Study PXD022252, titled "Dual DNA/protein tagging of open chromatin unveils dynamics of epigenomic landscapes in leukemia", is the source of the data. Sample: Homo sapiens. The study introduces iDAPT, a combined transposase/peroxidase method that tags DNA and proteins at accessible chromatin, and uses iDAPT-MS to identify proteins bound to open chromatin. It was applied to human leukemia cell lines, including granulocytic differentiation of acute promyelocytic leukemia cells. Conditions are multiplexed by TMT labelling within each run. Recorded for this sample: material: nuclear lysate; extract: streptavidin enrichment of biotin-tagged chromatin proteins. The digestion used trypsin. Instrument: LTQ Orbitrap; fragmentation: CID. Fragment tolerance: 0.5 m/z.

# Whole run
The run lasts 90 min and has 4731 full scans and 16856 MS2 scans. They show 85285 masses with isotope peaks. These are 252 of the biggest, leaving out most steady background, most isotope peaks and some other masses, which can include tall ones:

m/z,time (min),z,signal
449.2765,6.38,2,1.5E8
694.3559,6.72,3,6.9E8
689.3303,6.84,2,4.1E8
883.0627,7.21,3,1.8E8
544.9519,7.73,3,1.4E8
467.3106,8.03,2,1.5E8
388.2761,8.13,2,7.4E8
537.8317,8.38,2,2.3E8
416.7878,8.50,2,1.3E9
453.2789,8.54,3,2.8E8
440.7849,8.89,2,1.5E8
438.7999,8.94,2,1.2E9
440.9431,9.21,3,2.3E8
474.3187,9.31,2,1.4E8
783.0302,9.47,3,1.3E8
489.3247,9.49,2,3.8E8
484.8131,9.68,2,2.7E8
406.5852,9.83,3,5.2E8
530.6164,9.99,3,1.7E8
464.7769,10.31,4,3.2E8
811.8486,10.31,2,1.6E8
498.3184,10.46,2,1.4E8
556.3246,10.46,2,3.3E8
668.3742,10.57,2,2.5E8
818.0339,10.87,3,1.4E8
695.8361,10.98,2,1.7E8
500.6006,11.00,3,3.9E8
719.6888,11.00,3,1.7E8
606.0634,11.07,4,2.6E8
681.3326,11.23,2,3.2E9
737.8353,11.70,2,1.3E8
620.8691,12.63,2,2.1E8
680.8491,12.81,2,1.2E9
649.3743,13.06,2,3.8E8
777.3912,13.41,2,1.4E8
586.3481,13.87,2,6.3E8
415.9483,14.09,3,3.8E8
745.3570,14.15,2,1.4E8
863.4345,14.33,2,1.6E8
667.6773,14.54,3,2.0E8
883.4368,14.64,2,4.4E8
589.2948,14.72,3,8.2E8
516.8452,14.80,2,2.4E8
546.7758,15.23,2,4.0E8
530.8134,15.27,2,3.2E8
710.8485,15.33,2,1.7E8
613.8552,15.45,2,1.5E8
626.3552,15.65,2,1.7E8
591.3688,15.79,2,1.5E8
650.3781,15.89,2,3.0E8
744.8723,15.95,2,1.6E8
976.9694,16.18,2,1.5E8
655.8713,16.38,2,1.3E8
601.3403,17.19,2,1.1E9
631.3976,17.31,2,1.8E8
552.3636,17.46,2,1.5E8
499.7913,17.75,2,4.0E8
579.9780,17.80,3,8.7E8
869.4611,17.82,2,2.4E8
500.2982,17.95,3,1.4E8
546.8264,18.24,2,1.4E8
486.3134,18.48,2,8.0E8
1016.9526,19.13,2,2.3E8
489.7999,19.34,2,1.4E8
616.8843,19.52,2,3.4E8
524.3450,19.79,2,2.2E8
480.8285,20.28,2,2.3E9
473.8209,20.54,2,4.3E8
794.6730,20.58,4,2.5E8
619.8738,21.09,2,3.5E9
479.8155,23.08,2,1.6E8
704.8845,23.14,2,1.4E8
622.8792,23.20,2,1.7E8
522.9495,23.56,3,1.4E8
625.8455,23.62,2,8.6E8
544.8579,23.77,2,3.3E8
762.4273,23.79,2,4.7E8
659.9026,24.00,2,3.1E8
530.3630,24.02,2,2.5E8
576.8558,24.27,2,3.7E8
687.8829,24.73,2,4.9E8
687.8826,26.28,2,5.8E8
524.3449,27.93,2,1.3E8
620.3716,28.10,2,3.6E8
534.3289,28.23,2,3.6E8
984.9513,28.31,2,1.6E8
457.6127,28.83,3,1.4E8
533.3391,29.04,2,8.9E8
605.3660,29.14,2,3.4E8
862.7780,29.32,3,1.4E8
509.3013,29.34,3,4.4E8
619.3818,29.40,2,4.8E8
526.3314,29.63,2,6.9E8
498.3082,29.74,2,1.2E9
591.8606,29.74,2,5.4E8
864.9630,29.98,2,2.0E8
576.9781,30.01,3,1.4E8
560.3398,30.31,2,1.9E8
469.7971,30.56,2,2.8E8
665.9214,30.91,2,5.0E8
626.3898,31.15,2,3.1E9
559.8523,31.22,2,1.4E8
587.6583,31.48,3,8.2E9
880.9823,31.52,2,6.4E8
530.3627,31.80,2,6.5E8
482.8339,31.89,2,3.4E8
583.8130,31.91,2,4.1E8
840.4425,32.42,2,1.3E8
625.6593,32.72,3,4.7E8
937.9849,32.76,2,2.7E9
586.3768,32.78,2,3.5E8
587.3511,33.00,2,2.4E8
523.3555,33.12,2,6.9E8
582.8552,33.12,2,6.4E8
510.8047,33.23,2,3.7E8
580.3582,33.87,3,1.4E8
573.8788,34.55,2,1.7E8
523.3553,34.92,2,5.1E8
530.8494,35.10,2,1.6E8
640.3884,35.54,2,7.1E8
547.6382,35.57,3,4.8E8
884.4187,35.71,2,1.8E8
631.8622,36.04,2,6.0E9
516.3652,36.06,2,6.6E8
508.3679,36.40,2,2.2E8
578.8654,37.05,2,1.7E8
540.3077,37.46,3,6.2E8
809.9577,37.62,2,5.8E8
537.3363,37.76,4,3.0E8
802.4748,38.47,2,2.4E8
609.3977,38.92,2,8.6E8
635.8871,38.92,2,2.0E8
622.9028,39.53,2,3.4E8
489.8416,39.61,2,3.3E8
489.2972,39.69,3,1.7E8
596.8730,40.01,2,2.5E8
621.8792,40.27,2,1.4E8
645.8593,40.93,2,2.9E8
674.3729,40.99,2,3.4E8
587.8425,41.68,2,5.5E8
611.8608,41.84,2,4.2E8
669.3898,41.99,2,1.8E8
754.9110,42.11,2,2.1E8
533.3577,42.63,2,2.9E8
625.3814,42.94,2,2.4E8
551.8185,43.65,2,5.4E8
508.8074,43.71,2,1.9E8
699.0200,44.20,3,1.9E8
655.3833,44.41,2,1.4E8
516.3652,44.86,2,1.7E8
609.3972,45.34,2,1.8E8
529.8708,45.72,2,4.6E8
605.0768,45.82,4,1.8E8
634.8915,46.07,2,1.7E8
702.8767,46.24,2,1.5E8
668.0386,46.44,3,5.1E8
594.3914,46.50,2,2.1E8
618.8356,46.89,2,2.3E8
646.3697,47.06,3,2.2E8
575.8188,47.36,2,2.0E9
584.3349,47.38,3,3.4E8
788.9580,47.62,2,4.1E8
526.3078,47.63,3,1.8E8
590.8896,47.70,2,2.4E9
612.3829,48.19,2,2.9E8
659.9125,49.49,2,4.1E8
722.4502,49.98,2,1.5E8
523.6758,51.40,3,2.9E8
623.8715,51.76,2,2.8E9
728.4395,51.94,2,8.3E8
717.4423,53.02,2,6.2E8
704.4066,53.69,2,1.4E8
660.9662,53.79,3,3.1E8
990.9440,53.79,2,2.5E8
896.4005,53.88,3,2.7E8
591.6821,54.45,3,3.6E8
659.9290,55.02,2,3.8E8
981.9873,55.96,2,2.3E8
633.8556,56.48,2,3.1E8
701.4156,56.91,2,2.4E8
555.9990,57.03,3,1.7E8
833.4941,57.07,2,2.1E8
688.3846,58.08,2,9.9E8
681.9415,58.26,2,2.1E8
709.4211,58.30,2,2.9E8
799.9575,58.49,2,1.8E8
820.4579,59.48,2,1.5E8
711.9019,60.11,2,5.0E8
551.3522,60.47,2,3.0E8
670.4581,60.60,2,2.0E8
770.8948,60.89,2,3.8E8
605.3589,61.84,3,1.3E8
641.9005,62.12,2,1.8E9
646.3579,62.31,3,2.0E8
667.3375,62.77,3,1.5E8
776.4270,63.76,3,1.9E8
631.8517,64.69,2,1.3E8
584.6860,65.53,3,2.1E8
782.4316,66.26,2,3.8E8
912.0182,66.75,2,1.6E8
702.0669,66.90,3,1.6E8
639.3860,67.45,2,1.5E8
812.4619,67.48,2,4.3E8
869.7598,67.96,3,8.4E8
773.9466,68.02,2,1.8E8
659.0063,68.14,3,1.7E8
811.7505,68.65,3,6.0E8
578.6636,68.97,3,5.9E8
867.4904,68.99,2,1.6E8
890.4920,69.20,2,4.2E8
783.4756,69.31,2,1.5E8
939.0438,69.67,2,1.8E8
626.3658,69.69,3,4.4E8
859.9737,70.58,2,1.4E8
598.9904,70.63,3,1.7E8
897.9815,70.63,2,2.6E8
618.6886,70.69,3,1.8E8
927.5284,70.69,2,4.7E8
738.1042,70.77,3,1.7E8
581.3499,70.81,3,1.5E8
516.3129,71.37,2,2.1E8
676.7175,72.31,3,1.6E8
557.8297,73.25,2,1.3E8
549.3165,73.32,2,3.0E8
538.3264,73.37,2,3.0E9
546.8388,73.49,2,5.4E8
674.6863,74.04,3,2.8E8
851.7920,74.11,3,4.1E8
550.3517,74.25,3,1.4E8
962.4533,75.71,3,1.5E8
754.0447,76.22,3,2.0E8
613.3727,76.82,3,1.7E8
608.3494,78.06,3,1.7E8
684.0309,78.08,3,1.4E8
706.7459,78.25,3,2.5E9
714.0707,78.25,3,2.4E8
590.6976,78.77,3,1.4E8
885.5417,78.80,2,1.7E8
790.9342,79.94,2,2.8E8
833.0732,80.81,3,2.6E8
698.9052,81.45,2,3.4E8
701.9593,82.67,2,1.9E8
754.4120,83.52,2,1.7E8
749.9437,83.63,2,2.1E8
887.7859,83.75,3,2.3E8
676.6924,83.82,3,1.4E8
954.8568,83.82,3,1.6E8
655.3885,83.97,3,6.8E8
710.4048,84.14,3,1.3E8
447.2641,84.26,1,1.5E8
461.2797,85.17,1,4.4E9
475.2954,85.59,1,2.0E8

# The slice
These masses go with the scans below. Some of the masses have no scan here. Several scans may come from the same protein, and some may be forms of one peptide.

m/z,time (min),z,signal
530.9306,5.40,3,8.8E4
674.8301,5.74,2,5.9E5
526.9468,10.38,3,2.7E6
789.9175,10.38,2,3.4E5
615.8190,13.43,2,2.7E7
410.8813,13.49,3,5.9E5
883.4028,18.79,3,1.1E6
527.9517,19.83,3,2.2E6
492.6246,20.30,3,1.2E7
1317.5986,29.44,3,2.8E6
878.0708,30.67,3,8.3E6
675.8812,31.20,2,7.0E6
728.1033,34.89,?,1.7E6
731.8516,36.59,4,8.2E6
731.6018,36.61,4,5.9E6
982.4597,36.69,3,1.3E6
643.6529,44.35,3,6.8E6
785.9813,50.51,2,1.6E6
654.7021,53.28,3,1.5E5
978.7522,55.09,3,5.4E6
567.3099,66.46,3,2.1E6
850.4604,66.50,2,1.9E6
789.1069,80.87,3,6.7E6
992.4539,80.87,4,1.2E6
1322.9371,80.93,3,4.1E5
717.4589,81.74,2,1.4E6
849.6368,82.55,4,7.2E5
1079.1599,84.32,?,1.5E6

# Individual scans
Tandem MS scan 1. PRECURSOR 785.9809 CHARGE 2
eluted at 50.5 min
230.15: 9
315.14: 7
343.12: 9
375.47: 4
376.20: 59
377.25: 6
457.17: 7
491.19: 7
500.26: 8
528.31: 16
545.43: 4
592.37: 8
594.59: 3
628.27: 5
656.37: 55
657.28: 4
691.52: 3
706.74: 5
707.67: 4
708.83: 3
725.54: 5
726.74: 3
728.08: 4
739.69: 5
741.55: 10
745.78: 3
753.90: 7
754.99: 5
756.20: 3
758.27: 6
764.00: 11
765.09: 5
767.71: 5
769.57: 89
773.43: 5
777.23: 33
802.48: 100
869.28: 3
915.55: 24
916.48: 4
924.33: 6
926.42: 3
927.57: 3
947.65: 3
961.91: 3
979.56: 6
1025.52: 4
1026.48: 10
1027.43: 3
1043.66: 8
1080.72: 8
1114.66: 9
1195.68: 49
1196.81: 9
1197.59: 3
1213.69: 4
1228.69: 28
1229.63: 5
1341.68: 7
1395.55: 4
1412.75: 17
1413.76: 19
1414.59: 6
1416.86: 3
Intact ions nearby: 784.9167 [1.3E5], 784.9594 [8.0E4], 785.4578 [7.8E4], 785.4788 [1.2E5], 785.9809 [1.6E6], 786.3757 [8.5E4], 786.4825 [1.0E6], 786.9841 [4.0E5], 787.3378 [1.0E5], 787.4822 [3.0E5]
Match: [TMT6plex]-INAQLPLTDK[TMT6plex] - very high, 99%
From: Dephospho-CoA kinase domain-containing protein (DCAKD, Q8WVC6)
Assigned peaks: 802.48 (y5) | 769.57 (b5) | 376.20 (y1) | 656.37 (b4) | 1195.68 (b9) | 777.23 (prec-18(2+)) | 1228.69 (y9) | 915.55 (y6) | 528.31 (b3) | 741.55 (a5) | 343.12 (b1) | 1114.66 (y8) | 1196.81 (b9 isotope) | 1080.72 (b8) | 592.37 (y3) | 500.26 (a3) | 1043.66 (y7) | 457.17 (b2) | 491.19 (y2) | 979.56 (b7) | 377.25 (y1 isotope) | 1229.63 (y9 isotope) | 1025.52 (y7-18) | 916.48 (y6 isotope) | 657.28 (b4 isotope)

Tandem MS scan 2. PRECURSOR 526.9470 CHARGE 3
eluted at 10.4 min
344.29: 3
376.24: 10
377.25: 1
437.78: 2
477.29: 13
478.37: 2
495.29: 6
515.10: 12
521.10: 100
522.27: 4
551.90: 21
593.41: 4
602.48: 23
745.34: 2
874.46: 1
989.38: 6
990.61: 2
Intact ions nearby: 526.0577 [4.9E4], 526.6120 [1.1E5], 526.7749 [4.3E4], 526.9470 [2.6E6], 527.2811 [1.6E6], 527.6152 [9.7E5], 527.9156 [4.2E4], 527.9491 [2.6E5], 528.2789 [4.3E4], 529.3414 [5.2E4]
Match: [TMT6plex]-EEEQEDLTK[TMT6plex] - very high, 99%
From: SWI/SNF complex subunit SMARCC2 (SMARCC2, Q8TAQ2)
Assigned peaks: 521.10 (prec-18(3+)) | 602.48 (b8(2+)) | 551.90 (b7(2+)) | 477.29 (y2) | 376.24 (y1) | 989.38 (b6) | 495.29 (b6(2+)) | 593.41 (b8-18(2+)) | 344.29 (y4-18(2+)) | 478.37 (y2 isotope) | 437.78 (b5(2+)) | 745.34 (b4) | 874.46 (b5) | 377.25 (y1 isotope)

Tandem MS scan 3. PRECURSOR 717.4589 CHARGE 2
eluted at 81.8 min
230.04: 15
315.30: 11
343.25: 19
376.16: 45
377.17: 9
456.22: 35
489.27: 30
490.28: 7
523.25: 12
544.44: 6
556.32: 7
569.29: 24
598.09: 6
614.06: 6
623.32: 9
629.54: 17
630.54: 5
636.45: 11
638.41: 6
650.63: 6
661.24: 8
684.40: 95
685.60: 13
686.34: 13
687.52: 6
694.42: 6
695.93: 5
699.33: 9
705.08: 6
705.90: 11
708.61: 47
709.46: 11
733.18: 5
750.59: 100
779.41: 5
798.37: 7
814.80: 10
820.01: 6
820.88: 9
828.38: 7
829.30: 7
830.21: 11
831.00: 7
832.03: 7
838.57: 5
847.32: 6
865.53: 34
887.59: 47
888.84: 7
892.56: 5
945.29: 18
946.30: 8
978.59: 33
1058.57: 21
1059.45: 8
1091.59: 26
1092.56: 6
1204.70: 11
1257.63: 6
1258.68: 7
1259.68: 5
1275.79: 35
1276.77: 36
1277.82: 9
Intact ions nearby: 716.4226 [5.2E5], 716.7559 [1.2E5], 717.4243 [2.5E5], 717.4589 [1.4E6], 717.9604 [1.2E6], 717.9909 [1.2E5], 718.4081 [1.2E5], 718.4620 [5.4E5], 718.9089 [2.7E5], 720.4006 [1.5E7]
Match: [TMT6plex]-LLLDNFLK[TMT6plex] - very high, 99%
From: Kinesin-like protein KIF21B (KIF21B, O75037)
Assigned peaks: 750.59 (y4) | 684.40 (b4) | 708.61 (prec-18(2+)) | 376.16 (y1) | 456.22 (b2) | 865.53 (y5) | 978.59 (y6) | 489.27 (y2) | 1091.59 (y7) | 569.29 (b3) | 1058.57 (b7) | 343.25 (b1) | 945.29 (b6) | 685.60 (b4 isotope) | 636.45 (y3) | 315.30 (a1) | 377.17 (y1 isotope) | 1059.45 (b7 isotope) | 946.30 (b6 isotope) | 490.28 (y2 isotope) | 798.37 (b5) | 1092.56 (y7 isotope) | 847.32 (y5-18)

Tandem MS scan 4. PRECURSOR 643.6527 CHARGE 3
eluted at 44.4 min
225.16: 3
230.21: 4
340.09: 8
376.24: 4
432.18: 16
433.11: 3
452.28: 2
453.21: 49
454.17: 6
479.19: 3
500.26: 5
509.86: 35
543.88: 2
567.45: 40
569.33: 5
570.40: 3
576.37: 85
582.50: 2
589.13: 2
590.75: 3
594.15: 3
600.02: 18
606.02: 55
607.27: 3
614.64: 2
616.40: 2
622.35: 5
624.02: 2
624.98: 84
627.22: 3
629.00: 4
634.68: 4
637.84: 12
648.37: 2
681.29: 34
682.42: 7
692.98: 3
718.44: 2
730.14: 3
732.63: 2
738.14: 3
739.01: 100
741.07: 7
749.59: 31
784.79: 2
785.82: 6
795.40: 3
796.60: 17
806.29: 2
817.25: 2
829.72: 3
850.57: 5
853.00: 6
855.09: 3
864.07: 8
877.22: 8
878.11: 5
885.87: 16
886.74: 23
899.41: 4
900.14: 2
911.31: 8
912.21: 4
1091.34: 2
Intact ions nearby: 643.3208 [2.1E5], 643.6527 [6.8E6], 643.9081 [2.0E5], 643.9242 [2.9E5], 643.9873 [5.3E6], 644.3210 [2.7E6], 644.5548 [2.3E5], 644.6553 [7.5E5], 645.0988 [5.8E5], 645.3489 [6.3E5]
Match: [TMT6plex]-SDNK[TMT6plex]DDDIDIDAI and a sodium ion in place of a proton (+21.982 Da), position not fixed by the fragments - high, 90%
From: Eukaryotic translation initiation factor 5 (EIF5, P55010)
Assigned peaks: 739.01 (b9(2+)) | 624.98 (b7(2+)) | 453.21 (y4) | 567.45 (b6(2+)) | 509.86 (b5(2+)) | 681.29 (y6 or b8(2+)) | 749.59 (y11(2+)) | 432.18 (b2) | 637.84 (prec-18(3+)) | 911.31 (y8) | 340.09 (y3) | 454.17 (y4 isotope) | 912.21 (y8 isotope) | 899.41 (b12(2+)) | 433.11 (b2 isotope) | 795.40 (b10(2+)) | 452.28 (b4(2+))

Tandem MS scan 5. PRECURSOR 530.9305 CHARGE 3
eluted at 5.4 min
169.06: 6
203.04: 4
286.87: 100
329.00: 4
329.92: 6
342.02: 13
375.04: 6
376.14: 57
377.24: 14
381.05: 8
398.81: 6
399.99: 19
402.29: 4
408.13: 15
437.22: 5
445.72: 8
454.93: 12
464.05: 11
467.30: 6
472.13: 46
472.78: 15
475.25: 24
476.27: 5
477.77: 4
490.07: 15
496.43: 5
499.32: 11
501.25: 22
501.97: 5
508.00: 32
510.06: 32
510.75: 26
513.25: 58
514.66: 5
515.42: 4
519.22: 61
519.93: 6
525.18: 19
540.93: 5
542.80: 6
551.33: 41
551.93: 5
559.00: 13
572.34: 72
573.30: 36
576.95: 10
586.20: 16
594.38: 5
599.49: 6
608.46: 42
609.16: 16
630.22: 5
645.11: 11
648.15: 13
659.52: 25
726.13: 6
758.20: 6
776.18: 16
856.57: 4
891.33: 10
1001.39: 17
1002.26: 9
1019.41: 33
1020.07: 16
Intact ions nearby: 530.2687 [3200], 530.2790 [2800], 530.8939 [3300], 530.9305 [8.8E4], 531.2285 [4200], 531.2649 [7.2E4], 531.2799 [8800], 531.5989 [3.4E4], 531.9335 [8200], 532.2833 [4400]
Match: GSETDSAQDQPVK[TMT6plex] - very high, 99%
From: Glycylpeptide N-tetradecanoyltransferase 1 (NMT1, P30419)
Assigned peaks: 286.87 (y3(2+)) | 572.34 (y3) | 376.14 (y1) | 472.13 (y6(2+) or b5-18) | 608.46 (b12(2+)) | 551.33 (y8(2+)) | 573.30 (y3 isotope) | 1019.41 (b10) | 510.06 (b10(2+)) | 508.00 (y7(2+)) | 659.52 (y10(2+)) | 475.25 (y2) | 501.25 (b10-18(2+)) | 525.18 (prec-18(3+)) | 776.18 (b8) | 609.16 (y9(2+)) | 490.07 (b5) | 408.13 (y5(2+)) | 377.24 (y1 isotope) | 648.15 (b7) | 891.33 (b9) | 375.04 (b4) | 630.22 (b7-18) | 437.22 (b9-18(2+)) | 476.27 (y2 isotope)

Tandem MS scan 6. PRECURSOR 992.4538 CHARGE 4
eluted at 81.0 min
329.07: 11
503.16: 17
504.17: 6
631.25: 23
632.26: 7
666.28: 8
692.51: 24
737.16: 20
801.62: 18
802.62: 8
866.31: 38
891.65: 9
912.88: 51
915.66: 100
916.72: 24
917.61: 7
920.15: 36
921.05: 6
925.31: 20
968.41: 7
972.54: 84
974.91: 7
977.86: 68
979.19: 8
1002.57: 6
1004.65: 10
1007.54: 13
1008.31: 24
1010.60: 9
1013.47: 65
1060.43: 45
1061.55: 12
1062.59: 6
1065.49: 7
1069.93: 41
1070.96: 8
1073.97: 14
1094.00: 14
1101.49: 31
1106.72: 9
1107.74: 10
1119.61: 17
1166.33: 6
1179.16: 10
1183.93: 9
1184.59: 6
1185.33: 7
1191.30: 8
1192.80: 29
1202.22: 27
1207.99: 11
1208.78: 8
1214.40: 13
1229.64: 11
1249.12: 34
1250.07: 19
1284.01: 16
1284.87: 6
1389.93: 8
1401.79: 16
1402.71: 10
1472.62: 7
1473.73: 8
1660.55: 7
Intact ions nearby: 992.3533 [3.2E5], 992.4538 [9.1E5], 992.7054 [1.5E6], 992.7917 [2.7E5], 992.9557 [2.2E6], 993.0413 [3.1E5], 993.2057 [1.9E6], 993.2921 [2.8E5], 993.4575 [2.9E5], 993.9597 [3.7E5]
Match: [TMT6plex]-LDQEGDDVQTAAEEVLADGDTLDFEDDTVQSSGPR - high, 90%
From: Leucine-rich repeat flightless-interacting protein 1 (LRRFIP1, Q32MZ4)
Assigned peaks: 915.66 (b15(2+)) | 977.86 (y18(2+)) | 1060.43 (y20-18(2+)) | 1069.93 (y20(2+)) | 920.15 (y17(2+)) | 1249.12 (b22-18(2+)) | 1101.49 (b8) | 1192.80 (b21-18(2+)) | 631.25 (y6) | 503.16 (y5) | 1401.79 (b11) | 1284.01 (y24(2+)) | 1094.00 (b19(2+)) | 1007.54 (b17(2+)) | 1229.64 (b9) | 329.07 (y3) | 1402.71 (b11 isotope) | 891.65 (y16(2+)) | 1183.93 (y22(2+)) | 1473.73 (b12 isotope) | 1472.62 (b12) | 632.26 (y6 isotope) | 1065.49 (b18(2+)) | 968.41 (y18-18(2+)) | 504.17 (y5 isotope) | 1002.57 (b7)

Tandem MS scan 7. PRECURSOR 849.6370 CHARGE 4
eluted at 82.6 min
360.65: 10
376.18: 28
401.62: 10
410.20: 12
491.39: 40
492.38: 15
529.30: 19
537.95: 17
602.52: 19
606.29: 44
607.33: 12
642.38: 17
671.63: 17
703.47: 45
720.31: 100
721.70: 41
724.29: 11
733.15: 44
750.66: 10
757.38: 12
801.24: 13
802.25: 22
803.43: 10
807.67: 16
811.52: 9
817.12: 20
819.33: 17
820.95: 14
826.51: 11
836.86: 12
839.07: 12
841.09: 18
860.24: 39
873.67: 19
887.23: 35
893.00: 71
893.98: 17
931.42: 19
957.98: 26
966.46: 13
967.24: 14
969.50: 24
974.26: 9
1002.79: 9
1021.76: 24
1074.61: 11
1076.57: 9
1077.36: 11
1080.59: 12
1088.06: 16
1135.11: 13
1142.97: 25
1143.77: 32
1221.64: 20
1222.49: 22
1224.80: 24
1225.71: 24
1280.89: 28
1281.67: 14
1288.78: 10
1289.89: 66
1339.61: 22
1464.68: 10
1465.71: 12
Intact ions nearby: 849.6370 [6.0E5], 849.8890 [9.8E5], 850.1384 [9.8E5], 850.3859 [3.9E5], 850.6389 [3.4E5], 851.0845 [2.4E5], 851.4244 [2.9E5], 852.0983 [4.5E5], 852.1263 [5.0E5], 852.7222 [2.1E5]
Match: [TMT6plex]-WILDTDTFNEWM[Oxidation]NEEDYEVNDDK[TMT6plex] - very high, 98%
From: SWI/SNF complex subunit SMARCC2 (SMARCC2, Q8TAQ2)
Assigned peaks: 720.31 (y4) | 606.29 (y3) | 491.39 (y2) | 376.18 (y1) | 1142.97 (b16(2+)) | 1224.80 (b17(2+)) | 1221.64 (b8) | 817.12 (b11-18(2+)) | 529.30 (b2) | 873.67 (y12(2+)) | 931.42 (y6-17) | 642.38 (b3) | 819.33 (y5) | 1088.06 (y15(2+)) | 492.38 (y2 isotope) | 966.46 (y13(2+)) | 757.38 (b4) | 607.33 (y3 isotope) | 410.20 (y5(2+)) | 1074.61 (b7) | 1464.68 (b10) | 360.65 (y4(2+)) | 1076.57 (b15-18(2+))

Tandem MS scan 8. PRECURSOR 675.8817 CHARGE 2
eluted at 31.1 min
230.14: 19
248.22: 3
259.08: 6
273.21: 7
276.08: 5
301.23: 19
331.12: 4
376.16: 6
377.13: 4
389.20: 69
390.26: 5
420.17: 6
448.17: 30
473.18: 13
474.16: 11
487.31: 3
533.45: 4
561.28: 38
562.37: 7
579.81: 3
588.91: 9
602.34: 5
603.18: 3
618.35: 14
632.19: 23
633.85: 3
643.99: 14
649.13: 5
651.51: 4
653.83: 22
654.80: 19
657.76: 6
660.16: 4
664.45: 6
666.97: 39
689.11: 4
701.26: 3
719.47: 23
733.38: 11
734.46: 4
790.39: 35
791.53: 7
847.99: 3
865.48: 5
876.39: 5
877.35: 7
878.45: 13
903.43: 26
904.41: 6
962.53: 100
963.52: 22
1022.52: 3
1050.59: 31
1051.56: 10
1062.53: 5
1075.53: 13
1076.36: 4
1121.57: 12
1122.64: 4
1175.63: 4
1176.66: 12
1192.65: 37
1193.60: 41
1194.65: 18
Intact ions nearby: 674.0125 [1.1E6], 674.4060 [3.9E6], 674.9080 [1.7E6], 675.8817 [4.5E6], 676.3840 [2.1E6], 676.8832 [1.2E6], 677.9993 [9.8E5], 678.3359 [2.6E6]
Match: [TMT6plex]-AFLATGGDITR - very high, 99%
From: Serine/threonine-protein kinase OSR1 (OXSR1, O95747)
Assigned peaks: 962.53 (b8) | 389.20 (y3) | 666.97 (prec-18(2+)) | 561.28 (y5) | 790.39 (y8) | 1050.59 (y10) | 448.17 (b2) | 903.43 (y9) | 719.47 (y7) | 963.52 (b8 isotope) | 301.23 (b1) | 618.35 (y6) | 1075.53 (b9) | 1176.66 (b10) | 733.38 (b5) | 1051.56 (y10 isotope) | 791.53 (y8 isotope) | 562.37 (y5 isotope) | 273.21 (a1) | 420.17 (a2) | 259.08 (y2-17) | 904.41 (y9 isotope) | 390.26 (y3 isotope) | 276.08 (y2) | 533.45 (a3) | 1076.36 (b9 isotope) | 734.46 (b5 isotope) | 487.31 (y4-17) | 701.26 (y7-18)

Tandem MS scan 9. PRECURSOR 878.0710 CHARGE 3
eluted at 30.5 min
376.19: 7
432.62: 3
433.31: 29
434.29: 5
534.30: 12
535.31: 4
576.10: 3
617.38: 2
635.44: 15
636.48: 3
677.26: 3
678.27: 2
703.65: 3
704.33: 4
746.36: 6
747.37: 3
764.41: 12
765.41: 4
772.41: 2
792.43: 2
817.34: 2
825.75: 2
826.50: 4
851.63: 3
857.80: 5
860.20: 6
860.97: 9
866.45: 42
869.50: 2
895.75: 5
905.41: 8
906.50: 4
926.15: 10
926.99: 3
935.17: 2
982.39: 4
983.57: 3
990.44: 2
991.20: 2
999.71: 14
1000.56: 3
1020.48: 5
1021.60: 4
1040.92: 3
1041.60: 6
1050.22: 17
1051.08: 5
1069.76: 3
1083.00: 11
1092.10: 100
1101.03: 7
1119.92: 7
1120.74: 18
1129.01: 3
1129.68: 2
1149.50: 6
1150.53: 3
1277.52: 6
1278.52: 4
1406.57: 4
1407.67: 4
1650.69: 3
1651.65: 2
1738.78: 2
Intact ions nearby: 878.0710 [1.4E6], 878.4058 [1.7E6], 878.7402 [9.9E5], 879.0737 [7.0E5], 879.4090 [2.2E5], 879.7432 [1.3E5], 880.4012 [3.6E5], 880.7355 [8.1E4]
Match: [TMT6plex]-GGTMTDLDEQEDESMETTGK[TMT6plex] - very high, 99%
From: SWI/SNF complex subunit SMARCC2 (SMARCC2, Q8TAQ2)
Assigned peaks: 433.31 (y2) | 1050.22 (b17(2+)) | 635.44 (y4) | 999.71 (b16(2+)) | 534.30 (y3) | 764.41 (y5) | 926.15 (b15-18(2+)) | 905.41 (b7) | 376.19 (y1) | 1119.92 (b19-18(2+)) | 1149.50 (b9) | 746.36 (y5-18) | 1277.52 (b10) | 434.29 (y2 isotope) | 1020.48 (b8) | 982.39 (y7) | 1407.67 (b11 isotope) | 906.50 (b7 isotope) | 1406.57 (b11) | 765.41 (y5 isotope) | 1278.52 (b10 isotope) | 1021.60 (b8 isotope) | 535.31 (y3 isotope) | 1040.92 (b17-18(2+)) | 1150.53 (b9 isotope) | 983.57 (y7 isotope) | 636.48 (y4 isotope) | 1650.69 (b13) | 677.26 (b5) | 1129.01 (b19(2+)) | 825.75 (b13(2+)) | 990.44 (b16-18(2+)) | 1651.65 (b13 isotope) | 792.43 (b6)

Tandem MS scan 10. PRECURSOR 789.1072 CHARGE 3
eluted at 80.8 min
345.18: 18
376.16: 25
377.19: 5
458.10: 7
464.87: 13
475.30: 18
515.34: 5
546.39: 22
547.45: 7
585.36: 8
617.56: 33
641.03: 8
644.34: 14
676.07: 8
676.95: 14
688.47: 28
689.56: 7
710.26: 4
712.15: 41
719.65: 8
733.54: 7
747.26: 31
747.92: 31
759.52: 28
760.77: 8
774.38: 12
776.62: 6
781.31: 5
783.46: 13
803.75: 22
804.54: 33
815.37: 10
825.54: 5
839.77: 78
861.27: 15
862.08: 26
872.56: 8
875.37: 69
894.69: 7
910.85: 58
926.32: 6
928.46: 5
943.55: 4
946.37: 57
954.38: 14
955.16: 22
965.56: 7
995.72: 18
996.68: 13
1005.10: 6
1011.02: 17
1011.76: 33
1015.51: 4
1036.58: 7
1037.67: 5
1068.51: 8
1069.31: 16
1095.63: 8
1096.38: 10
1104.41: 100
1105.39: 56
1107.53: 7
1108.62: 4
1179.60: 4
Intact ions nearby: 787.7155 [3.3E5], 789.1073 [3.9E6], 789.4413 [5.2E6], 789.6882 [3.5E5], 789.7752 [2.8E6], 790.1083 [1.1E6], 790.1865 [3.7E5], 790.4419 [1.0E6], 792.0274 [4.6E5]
Match: none found

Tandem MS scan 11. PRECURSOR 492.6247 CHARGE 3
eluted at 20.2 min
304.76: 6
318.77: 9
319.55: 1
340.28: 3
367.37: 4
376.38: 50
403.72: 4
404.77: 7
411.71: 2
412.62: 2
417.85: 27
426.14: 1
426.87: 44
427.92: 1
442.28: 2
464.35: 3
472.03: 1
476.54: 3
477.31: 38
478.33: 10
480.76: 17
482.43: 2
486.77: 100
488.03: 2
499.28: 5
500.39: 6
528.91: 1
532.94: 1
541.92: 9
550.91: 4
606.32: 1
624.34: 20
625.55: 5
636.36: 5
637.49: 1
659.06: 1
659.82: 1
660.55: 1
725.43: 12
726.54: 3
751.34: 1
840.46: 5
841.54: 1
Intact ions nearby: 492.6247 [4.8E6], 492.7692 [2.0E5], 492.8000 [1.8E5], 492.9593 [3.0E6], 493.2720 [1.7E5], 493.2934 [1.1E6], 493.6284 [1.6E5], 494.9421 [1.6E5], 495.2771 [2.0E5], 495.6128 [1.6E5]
Match: [TMT6plex]-LVGHDTFTK[TMT6plex] - very high, 99%
From: Streptavidin (P22629, Streptomyces avidinii), a common contaminant
Assigned peaks: 486.77 (prec-18(3+)) | 376.38 (b5(2+) or y1) | 426.87 (b6(2+)) | 477.31 (y2) | 417.85 (b6-18(2+)) | 624.34 (y3) | 480.76 (y6-17(2+) or y6-18(2+)) | 725.43 (y4) | 478.33 (y2 isotope) | 318.77 (b4(2+)) | 541.92 (b8-18(2+)) | 500.39 (b7(2+)) | 636.36 (b4) | 499.28 (b3) | 840.46 (y5) | 550.91 (b8(2+)) | 367.37 (b5-18(2+)) | 726.54 (y4 isotope) | 411.71 (y5-18(2+)) | 637.49 (b4 isotope) | 841.54 (y5 isotope)

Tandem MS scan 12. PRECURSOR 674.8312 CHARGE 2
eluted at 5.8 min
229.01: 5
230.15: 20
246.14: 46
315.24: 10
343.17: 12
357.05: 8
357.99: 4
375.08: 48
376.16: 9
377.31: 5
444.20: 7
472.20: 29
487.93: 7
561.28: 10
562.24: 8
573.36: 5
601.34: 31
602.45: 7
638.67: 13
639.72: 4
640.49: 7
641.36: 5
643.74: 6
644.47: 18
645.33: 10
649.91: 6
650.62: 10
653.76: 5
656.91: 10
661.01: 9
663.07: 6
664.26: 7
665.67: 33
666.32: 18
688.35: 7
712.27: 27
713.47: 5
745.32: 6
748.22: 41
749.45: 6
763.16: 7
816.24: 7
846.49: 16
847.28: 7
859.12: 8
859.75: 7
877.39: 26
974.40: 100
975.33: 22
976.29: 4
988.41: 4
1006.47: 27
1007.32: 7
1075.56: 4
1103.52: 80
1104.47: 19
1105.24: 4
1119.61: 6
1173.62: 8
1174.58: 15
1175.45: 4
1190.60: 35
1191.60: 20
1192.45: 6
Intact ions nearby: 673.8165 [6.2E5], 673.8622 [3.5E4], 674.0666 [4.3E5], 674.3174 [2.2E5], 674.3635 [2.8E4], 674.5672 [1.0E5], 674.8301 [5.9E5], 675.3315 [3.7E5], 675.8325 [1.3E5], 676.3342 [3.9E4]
Match: [TMT6plex]-IEESGNDEAR - very high, 99%
From: SWI/SNF complex subunit SMARCC2 (SMARCC2, Q8TAQ2)
Assigned peaks: 974.40 (b7) | 1103.52 (b8) | 375.08 (y3) | 246.14 (y2) | 748.22 (y7) | 665.67 (prec-18(2+)) | 601.34 (b3) | 472.20 (b2) | 1006.47 (y9) | 877.39 (y8) | 975.33 (b7 isotope) | 1104.47 (b8 isotope) | 1174.58 (b9) | 343.17 (b1) | 315.24 (a1) | 376.16 (y3 isotope) | 357.05 (y3-18) | 688.35 (b4) | 602.45 (b3 isotope) | 1007.32 (y9 isotope) | 444.20 (a2) | 745.32 (b5) | 573.36 (a3) | 1075.56 (a8) | 1175.45 (b9 isotope) | 988.41 (y9-18)

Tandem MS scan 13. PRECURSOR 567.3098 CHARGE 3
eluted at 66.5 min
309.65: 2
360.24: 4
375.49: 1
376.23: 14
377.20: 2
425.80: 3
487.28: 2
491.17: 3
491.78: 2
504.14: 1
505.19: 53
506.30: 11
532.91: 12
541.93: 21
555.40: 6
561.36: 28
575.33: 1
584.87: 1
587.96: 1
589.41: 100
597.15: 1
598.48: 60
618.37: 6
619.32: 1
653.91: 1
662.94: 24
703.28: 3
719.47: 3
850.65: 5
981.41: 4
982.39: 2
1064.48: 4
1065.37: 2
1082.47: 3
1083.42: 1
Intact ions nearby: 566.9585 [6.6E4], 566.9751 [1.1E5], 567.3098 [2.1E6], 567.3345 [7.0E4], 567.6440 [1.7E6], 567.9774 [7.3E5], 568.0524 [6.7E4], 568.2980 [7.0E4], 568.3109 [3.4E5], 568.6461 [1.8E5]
Match: [TMT6plex]-NVEMFMTIEK[TMT6plex] - very high, 99%
From: SWI/SNF complex subunit SMARCC2 (SMARCC2, Q8TAQ2)
Assigned peaks: 589.41 (b8-18(2+)) | 598.48 (b8(2+)) | 505.19 (y2) | 561.36 (prec-18(3+)) | 662.94 (b9(2+)) | 541.93 (b7(2+)) | 376.23 (y1) | 532.91 (b7-18(2+)) | 506.30 (y2 isotope) | 555.40 (b3-17) | 618.37 (y3) | 981.41 (b6) | 1064.48 (b7-18) | 360.24 (y4(2+)) | 1082.47 (b7) | 719.47 (y4) | 491.17 (b6(2+)) | 703.28 (b4) | 1065.37 (b7-18 isotope) | 982.39 (b6 isotope) | 377.20 (y1 isotope) | 1083.42 (b7 isotope) | 619.32 (y3 isotope)

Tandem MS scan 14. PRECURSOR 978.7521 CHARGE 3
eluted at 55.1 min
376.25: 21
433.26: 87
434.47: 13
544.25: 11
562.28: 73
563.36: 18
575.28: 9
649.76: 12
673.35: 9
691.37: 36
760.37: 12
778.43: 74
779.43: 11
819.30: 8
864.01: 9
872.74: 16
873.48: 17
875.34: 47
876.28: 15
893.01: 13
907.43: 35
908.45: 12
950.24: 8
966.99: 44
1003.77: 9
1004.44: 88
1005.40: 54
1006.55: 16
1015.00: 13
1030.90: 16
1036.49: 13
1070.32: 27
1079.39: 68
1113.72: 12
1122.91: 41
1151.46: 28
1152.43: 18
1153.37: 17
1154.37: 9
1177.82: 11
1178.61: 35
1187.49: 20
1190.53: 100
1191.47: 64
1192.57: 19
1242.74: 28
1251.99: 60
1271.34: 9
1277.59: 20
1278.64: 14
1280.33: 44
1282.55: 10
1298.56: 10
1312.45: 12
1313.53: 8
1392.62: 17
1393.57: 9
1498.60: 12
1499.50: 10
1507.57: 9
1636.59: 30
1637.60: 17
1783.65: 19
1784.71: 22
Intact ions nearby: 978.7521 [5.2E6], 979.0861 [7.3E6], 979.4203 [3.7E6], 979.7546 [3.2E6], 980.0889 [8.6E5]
Match: [TMT6plex]-TEDGGWEWSDDEFDEESEEGK[TMT6plex] - very high, 99%
From: Serine/threonine-protein kinase OSR1 (OXSR1, O95747)
Assigned peaks: 1190.53 (b8) | 1004.44 (b7) | 433.26 (y2) | 778.43 (y5) | 562.28 (y3) | 1079.39 (b16(2+)) | 1191.47 (b8 isotope) | 1005.40 (b7 isotope) | 875.34 (b6) | 1280.33 (b20(2+)) | 1122.91 (b17(2+)) | 691.37 (y4) | 907.43 (y6) | 1636.59 (b12) | 1151.46 (y8) | 1784.71 (b13 isotope) | 376.25 (y1) | 1277.59 (b9) | 1783.65 (b13) | 563.36 (y3 isotope) | 1152.43 (y8 isotope) | 1392.62 (b10) | 1637.60 (b12 isotope) | 1030.90 (y15(2+)) | 872.74 (y13(2+)) | 876.28 (b6 isotope) | 1278.64 (b9 isotope) | 1036.49 (y7) | 908.45 (y6 isotope) | 649.76 (y9(2+)) | 760.37 (y5-18) | 544.25 (y3-18) | 779.43 (y5 isotope) | 1298.56 (y9) | 1507.57 (b11) | 673.35 (y4-18) | 1393.57 (b10 isotope) | 575.28 (b3) | 864.01 (y13-18(2+)) | 950.24 (b14(2+)) | 819.30 (b12(2+))

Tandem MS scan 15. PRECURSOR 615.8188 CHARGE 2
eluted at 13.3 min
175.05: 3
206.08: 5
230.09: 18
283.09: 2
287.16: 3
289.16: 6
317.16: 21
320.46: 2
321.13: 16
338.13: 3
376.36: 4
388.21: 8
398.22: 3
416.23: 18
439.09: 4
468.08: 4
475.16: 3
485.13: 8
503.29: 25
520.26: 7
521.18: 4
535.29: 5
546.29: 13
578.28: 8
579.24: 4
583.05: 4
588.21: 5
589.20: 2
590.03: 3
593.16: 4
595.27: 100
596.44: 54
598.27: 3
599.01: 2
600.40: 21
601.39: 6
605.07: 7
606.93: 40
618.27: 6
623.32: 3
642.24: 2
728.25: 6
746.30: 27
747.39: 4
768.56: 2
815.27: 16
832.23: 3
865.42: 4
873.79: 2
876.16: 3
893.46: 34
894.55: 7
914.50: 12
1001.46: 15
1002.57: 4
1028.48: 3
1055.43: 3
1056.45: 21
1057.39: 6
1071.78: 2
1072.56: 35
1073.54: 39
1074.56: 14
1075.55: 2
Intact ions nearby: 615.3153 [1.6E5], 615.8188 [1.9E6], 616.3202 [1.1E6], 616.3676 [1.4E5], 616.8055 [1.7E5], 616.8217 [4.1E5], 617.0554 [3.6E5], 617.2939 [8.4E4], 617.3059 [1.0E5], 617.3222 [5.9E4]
Match: [TMT6plex]-SVSDQFYR - very high, 99%
From: Eukaryotic translation initiation factor 5 (EIF5, P55010)
Assigned peaks: 606.93 (prec-18(2+)) | 893.46 (b6) | 746.30 (b5) | 503.29 (b3) | 317.16 (b1) | 600.40 (b4-18) | 1056.45 (b7) | 416.23 (b2) | 815.27 (y6) | 321.13 (y2-17) | 914.50 (y7) | 485.13 (y3) | 388.21 (a2) | 894.55 (b6 isotope) | 618.27 (b4) | 1057.39 (b7 isotope) | 601.39 (b4-18 isotope) | 289.16 (a1) | 865.42 (a6) | 747.39 (b5 isotope) | 398.22 (b2-18) | 175.05 (y1) | 1028.48 (a7) | 338.13 (y2)

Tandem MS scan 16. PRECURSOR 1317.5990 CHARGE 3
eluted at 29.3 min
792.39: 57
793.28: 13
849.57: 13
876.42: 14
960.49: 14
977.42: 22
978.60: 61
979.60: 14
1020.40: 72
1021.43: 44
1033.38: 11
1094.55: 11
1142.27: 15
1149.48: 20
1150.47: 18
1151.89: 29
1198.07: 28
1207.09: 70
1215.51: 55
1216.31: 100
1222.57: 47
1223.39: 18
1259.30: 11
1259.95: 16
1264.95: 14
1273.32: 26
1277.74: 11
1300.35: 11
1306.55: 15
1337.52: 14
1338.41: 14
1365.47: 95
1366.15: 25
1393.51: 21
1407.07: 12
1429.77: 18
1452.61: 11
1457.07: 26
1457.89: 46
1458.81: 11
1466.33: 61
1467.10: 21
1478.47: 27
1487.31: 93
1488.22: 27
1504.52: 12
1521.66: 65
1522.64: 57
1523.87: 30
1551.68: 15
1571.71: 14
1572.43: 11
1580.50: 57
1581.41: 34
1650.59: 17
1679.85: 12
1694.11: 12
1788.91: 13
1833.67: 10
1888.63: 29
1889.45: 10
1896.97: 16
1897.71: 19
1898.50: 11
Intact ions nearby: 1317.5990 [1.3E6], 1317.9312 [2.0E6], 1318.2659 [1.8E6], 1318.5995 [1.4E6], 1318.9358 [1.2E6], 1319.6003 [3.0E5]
Relative to scan 9, this peptide measures about 1318.58 Da heavier. Shared peaks include scan 9's b6, b8, b9 and b13.
Match: [TMT6plex]-GGTMTDLDEQEDESMETTGK[TMT6plex]DEDENSTGNK[TMT6plex] - very high, 99%
From: SWI/SNF complex subunit SMARCC2 (SMARCC2, Q8TAQ2)
Assigned peaks: 1365.47 (b21(2+)) | 1487.31 (b23(2+)) | 1020.40 (b8) | 1521.66 (b12) | 978.60 (y7) | 1466.33 (y22(2+)) | 792.39 (b6) | 1580.50 (y24(2+)) | 1522.64 (b12 isotope) | 1215.51 (y18(2+)) | 1222.57 (y9) | 1021.43 (b8 isotope) | 1273.32 (y19(2+)) | 1149.48 (b9) | 1150.47 (b9 isotope) | 1223.39 (y9 isotope) | 1429.77 (b22(2+)) | 1650.59 (b13) | 1551.68 (b24(2+)) | 876.42 (y12(2+)) | 960.49 (y7-18) | 979.60 (y7 isotope) | 1337.52 (y10 or y20(2+)) | 849.57 (y6) | 793.28 (b6 isotope)

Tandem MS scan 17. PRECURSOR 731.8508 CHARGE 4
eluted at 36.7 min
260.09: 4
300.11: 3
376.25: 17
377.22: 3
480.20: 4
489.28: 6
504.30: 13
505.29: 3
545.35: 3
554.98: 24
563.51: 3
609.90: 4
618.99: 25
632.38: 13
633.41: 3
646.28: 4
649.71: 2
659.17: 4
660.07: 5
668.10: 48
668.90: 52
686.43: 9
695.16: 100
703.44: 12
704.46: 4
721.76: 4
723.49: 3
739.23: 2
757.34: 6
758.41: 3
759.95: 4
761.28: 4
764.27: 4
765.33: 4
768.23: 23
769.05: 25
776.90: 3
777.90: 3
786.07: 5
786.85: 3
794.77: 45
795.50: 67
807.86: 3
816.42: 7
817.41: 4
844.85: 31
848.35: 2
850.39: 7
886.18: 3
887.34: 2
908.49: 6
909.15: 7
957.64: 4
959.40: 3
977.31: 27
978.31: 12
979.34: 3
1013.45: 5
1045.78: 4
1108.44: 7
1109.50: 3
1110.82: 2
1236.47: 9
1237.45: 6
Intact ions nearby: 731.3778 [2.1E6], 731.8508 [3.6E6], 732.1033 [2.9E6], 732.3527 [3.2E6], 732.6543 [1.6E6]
Match: [TMT6plex]-DDGEDSEMQVEAPSDSSVIAQQK[TMT6plex] isolated at M+1 - very high, 98%
From: Cleavage and polyadenylation specificity factor subunit 2 (CPSF2, Q9P2I0)
Assigned peaks: 695.16 (y11(2+)) | 794.77 (y13(2+)) | 844.85 (y14(2+)) | 977.31 (b7) | 618.99 (b9(2+)) | 554.98 (b8(2+)) | 768.23 (b12(2+)) | 376.25 (y1) | 504.30 (y2) | 632.38 (y3) | 978.31 (b7 isotope) | 703.44 (y4) | 1236.47 (b9) | 1108.44 (b8) | 816.42 (y5) | 908.49 (y15(2+)) | 489.28 (a3) | 1237.45 (b9 isotope) | 704.46 (y4 isotope) | 761.28 (b5) | 646.28 (b4) | 817.41 (y5 isotope) | 1109.50 (b8 isotope) | 377.22 (y1 isotope) | 505.29 (y2 isotope) | 959.40 (b7-18) | 633.41 (y3 isotope) | 807.86 (b13-18(2+)) | 545.35 (y8(2+)) | 848.35 (b6)

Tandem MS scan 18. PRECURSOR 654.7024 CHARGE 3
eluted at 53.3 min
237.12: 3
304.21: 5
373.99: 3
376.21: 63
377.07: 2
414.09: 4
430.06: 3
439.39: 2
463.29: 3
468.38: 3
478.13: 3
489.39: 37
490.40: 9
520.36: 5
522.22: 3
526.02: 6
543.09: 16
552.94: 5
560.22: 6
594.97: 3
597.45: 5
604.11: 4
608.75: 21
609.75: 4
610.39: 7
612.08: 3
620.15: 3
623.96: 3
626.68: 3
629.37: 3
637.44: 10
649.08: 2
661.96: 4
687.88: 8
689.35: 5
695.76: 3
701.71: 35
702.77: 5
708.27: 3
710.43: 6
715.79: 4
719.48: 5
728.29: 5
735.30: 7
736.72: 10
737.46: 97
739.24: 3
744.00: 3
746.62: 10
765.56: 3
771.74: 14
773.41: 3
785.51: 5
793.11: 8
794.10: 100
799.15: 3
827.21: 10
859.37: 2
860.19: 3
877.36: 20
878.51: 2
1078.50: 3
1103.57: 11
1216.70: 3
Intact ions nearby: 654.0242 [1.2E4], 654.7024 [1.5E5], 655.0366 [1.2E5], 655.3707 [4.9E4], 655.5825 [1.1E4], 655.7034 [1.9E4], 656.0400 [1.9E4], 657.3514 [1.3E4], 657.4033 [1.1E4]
Match: [TMT6plex]-AIYGNEPEIGEALK[TMT6plex] - very high, 99%
From: Aldo-keto reductase family 1 member A1 (AKR1A1, P14550)
Assigned peaks: 794.10 (b13(2+)) | 737.46 (b12(2+)) | 376.21 (y1) | 489.39 (y2) | 701.71 (b11(2+)) | 608.75 (b9(2+)) | 877.36 (b6) | 543.09 (y8(2+) or b8-18(2+)) | 1103.57 (b8) | 746.62 (y5) | 637.44 (b10(2+)) | 490.40 (y2 isotope) | 689.35 (y4) | 1216.70 (b9) | 377.07 (y1 isotope) | 878.51 (b6 isotope)

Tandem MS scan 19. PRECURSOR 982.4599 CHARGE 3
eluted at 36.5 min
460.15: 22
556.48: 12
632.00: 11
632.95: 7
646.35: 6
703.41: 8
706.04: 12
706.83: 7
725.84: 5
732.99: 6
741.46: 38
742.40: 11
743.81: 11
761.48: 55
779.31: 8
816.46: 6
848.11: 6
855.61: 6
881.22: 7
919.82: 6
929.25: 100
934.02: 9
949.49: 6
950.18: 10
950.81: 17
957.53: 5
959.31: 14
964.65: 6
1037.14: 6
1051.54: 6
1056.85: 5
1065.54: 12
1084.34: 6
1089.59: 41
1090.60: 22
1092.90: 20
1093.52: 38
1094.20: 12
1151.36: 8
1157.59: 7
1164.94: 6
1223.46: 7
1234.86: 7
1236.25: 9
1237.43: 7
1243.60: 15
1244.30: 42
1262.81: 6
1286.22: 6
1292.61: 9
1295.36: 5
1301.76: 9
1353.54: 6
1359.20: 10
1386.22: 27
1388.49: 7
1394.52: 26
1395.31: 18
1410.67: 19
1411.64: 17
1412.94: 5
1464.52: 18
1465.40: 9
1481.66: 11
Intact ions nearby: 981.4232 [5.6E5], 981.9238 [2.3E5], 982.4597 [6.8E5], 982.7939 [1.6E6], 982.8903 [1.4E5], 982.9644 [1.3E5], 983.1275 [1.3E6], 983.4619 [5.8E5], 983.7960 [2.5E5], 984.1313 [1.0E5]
Match: [TMT6plex]-DDGEDSEMQVEAPSDSSVIAQQK[TMT6plex] plus a sodium ion in place of a proton (+21.982 Da), site not determined - high, 90%
From: Cleavage and polyadenylation specificity factor subunit 2 (CPSF2, Q9P2I0)
Assigned peaks: 929.25 (b15(2+)) | 1089.59 (y8) | 1093.52 (y18(2+)) | 741.46 (y12(2+)) | 460.15 (b2) | 1090.60 (y8 isotope) | 1410.67 (y11) | 1464.52 (b11) | 1411.64 (y11 isotope) | 1243.60 (y21(2+)) | 959.31 (b7-18) | 1065.54 (b18(2+)) | 706.04 (y11(2+)) | 1481.66 (y12) | 1465.40 (b11 isotope) | 703.41 (y4) | 1157.59 (b20(2+)) | 816.46 (y5) | 646.35 (b4) | 855.61 (y14(2+))

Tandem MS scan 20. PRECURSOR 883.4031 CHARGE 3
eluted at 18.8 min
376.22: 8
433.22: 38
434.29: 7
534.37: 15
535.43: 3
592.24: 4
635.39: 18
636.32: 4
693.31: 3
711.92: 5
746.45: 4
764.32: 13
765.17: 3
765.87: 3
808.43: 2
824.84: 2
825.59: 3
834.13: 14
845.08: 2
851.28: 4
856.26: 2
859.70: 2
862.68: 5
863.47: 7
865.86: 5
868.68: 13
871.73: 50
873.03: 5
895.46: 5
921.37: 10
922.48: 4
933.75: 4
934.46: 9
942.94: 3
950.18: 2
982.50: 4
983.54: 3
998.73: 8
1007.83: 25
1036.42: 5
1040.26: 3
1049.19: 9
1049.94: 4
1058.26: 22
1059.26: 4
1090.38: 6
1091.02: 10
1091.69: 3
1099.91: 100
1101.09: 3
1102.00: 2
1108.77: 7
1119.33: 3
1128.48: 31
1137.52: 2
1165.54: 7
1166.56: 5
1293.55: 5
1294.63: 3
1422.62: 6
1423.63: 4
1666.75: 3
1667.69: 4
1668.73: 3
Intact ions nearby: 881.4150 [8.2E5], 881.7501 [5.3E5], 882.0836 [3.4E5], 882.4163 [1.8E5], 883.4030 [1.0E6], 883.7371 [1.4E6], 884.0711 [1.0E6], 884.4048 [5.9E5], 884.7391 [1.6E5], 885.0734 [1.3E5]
Compared with scan 9, the neutral mass is about 16.00 Da heavier. The peaks in common include that scan's y1, y2, y3, y4, y5 and y7. Shifted by that mass: that scan's b5 to 693.31, b6 to 808.43, b8 to 1036.42, b9 to 1165.54, b10 to 1293.55.
Match: [TMT6plex]-GGTM[Oxidation]TDLDEQEDESMETTGK[TMT6plex] - very high, 99%
From: SWI/SNF complex subunit SMARCC2 (SMARCC2, Q8TAQ2)
Assigned peaks: 1099.91 (b18-18(2+)) | 433.22 (y2) | 1007.83 (b16(2+)) | 1058.26 (b17(2+)) | 635.39 (y4) | 534.37 (y3) | 834.13 (b13(2+)) | 764.32 (y5) | 921.37 (b7 or y14(2+)) | 1049.19 (b17-18(2+)) | 998.73 (b16-18(2+) or b16-17(2+)) | 376.22 (y1) | 1165.54 (b9) | 434.29 (y2 isotope) | 1422.62 (b11) | 1293.55 (b10) | 711.92 (b11(2+)) | 1036.42 (b8) | 1166.56 (b9 isotope) | 895.46 (y6) | 636.32 (y4 isotope) | 592.24 (b4) | 746.45 (y5-18) | 1423.63 (b11 isotope) | 982.50 (y7) | 1667.69 (b13 isotope) | 942.94 (b15(2+)) | 1666.75 (b13) | 765.17 (y5 isotope) | 693.31 (b5) | 535.43 (y3 isotope) | 983.54 (y7 isotope) | 1294.63 (b10 isotope) | 808.43 (b6) | 824.84 (b13-18(2+))

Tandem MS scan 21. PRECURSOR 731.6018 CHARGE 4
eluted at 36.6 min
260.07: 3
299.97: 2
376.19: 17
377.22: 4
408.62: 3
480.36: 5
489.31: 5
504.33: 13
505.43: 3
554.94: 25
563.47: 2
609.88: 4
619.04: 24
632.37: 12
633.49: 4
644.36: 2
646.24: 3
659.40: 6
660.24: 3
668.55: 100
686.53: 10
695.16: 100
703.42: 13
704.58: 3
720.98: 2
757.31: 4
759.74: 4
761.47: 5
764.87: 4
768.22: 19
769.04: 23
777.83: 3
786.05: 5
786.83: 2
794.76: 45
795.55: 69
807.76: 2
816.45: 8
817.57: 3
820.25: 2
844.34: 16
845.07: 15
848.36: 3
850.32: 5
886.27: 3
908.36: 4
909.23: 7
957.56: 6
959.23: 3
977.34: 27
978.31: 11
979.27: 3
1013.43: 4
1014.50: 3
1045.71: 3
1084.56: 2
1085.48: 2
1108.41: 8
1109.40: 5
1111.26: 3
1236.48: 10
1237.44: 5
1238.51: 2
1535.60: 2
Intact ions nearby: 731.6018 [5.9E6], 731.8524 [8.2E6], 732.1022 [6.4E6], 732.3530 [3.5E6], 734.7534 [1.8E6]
Compared with scan 19, this peptide measures about 21.98 Da lighter. Recurring here: scan 19's b4, y4 and y5. Moved by the same mass, divided by the ion's charge: scan 19's y11(2+) to 695.16, y14(2+) to 844.34.
Match: [TMT6plex]-DDGEDSEMQVEAPSDSSVIAQQK[TMT6plex] - very high, 99%
From: Cleavage and polyadenylation specificity factor subunit 2 (CPSF2, Q9P2I0)
Assigned peaks: 668.55 (b10(2+)) | 695.16 (y11(2+)) | 794.76 (y13(2+)) | 977.34 (b7) | 554.94 (b8(2+)) | 619.04 (b9(2+)) | 768.22 (b12(2+)) | 376.19 (y1) | 844.34 (y14(2+)) | 703.42 (y4) | 504.33 (y2) | 632.37 (y3) | 978.31 (b7 isotope) | 1236.48 (b9) | 816.45 (y5) | 1108.41 (b8) | 1237.44 (b9 isotope) | 1109.40 (b8 isotope) | 377.22 (y1 isotope) | 633.49 (y3 isotope) | 817.57 (y5 isotope) | 646.24 (b4) | 704.58 (y4 isotope) | 505.43 (y2 isotope) | 848.36 (b6) | 1535.60 (b12)

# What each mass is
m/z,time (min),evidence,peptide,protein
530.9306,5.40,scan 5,GSETDSAQDQPVK[TMT6plex],NMT1
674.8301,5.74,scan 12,[TMT6plex]-IEESGNDEAR,SMARCC2
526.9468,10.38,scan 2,[TMT6plex]-EEEQEDLTK[TMT6plex],SMARCC2
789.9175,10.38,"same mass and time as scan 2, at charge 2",[TMT6plex]-EEEQEDLTK[TMT6plex],SMARCC2
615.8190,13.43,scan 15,[TMT6plex]-SVSDQFYR,EIF5
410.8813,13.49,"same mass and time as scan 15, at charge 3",[TMT6plex]-SVSDQFYR,EIF5
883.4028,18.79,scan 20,[TMT6plex]-GGTM[Oxidation]TDLDEQEDESMETTGK[TMT6plex],SMARCC2
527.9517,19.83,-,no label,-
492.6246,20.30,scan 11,[TMT6plex]-LVGHDTFTK[TMT6plex],"Streptavidin (P22629) of Streptomyces avidinii, a contaminant"
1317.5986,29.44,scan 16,[TMT6plex]-GGTMTDLDEQEDESMETTGK[TMT6plex]DEDENSTGNK[TMT6plex],SMARCC2
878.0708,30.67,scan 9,[TMT6plex]-GGTMTDLDEQEDESMETTGK[TMT6plex],SMARCC2
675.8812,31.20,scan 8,[TMT6plex]-AFLATGGDITR,OXSR1
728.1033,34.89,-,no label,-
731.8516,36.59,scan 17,[TMT6plex]-DDGEDSEMQVEAPSDSSVIAQQK[TMT6plex] isolated at M+1,CPSF2
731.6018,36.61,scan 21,[TMT6plex]-DDGEDSEMQVEAPSDSSVIAQQK[TMT6plex],CPSF2
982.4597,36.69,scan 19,"[TMT6plex]-DDGEDSEMQVEAPSDSSVIAQQK[TMT6plex] plus a sodium ion in place of a proton (+21.982 Da), site not determined",CPSF2
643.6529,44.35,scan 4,"[TMT6plex]-SDNK[TMT6plex]DDDIDIDAI plus a sodium ion in place of a proton (+21.982 Da), site not determined",EIF5
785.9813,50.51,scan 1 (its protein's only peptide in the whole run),[TMT6plex]-INAQLPLTDK[TMT6plex],DCAKD (rests on one peptide)
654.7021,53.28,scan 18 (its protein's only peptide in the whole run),[TMT6plex]-AIYGNEPEIGEALK[TMT6plex],AKR1A1 (rests on one peptide)
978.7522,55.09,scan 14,[TMT6plex]-TEDGGWEWSDDEFDEESEEGK[TMT6plex],OXSR1
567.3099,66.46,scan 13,[TMT6plex]-NVEMFMTIEK[TMT6plex],SMARCC2
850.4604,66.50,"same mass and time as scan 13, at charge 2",[TMT6plex]-NVEMFMTIEK[TMT6plex],SMARCC2
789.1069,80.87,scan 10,no label,-
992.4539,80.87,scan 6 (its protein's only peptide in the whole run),[TMT6plex]-LDQEGDDVQTAAEEVLADGDTLDFEDDTVQSSGPR,LRRFIP1 (rests on one peptide)
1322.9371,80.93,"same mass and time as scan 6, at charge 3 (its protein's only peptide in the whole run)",[TMT6plex]-LDQEGDDVQTAAEEVLADGDTLDFEDDTVQSSGPR,LRRFIP1 (rests on one peptide)
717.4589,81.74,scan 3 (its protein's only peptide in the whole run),[TMT6plex]-LLLDNFLK[TMT6plex],KIF21B (rests on one peptide)
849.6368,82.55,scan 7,[TMT6plex]-WILDTDTFNEWM[Oxidation]NEEDYEVNDDK[TMT6plex],SMARCC2
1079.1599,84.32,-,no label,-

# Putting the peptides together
- Scans 2, 7, 9, 12, 13, 16 and 20: 6 peptides of SWI/SNF complex subunit SMARCC2 (SMARCC2, Q8TAQ2). These scans cover residues 120-129, 241-263, 333-341, 374-403 and 751-760 of its 1214 residues.
- Scans 4 and 15: 2 peptides of Eukaryotic translation initiation factor 5 (EIF5, P55010). These scans cover residues 8-15 and 419-431 of its 431 residues.
- Scans 8 and 14: 2 peptides of Serine/threonine-protein kinase OSR1 (OXSR1, O95747). These scans cover residues 169-179 and 331-351 of its 527 residues.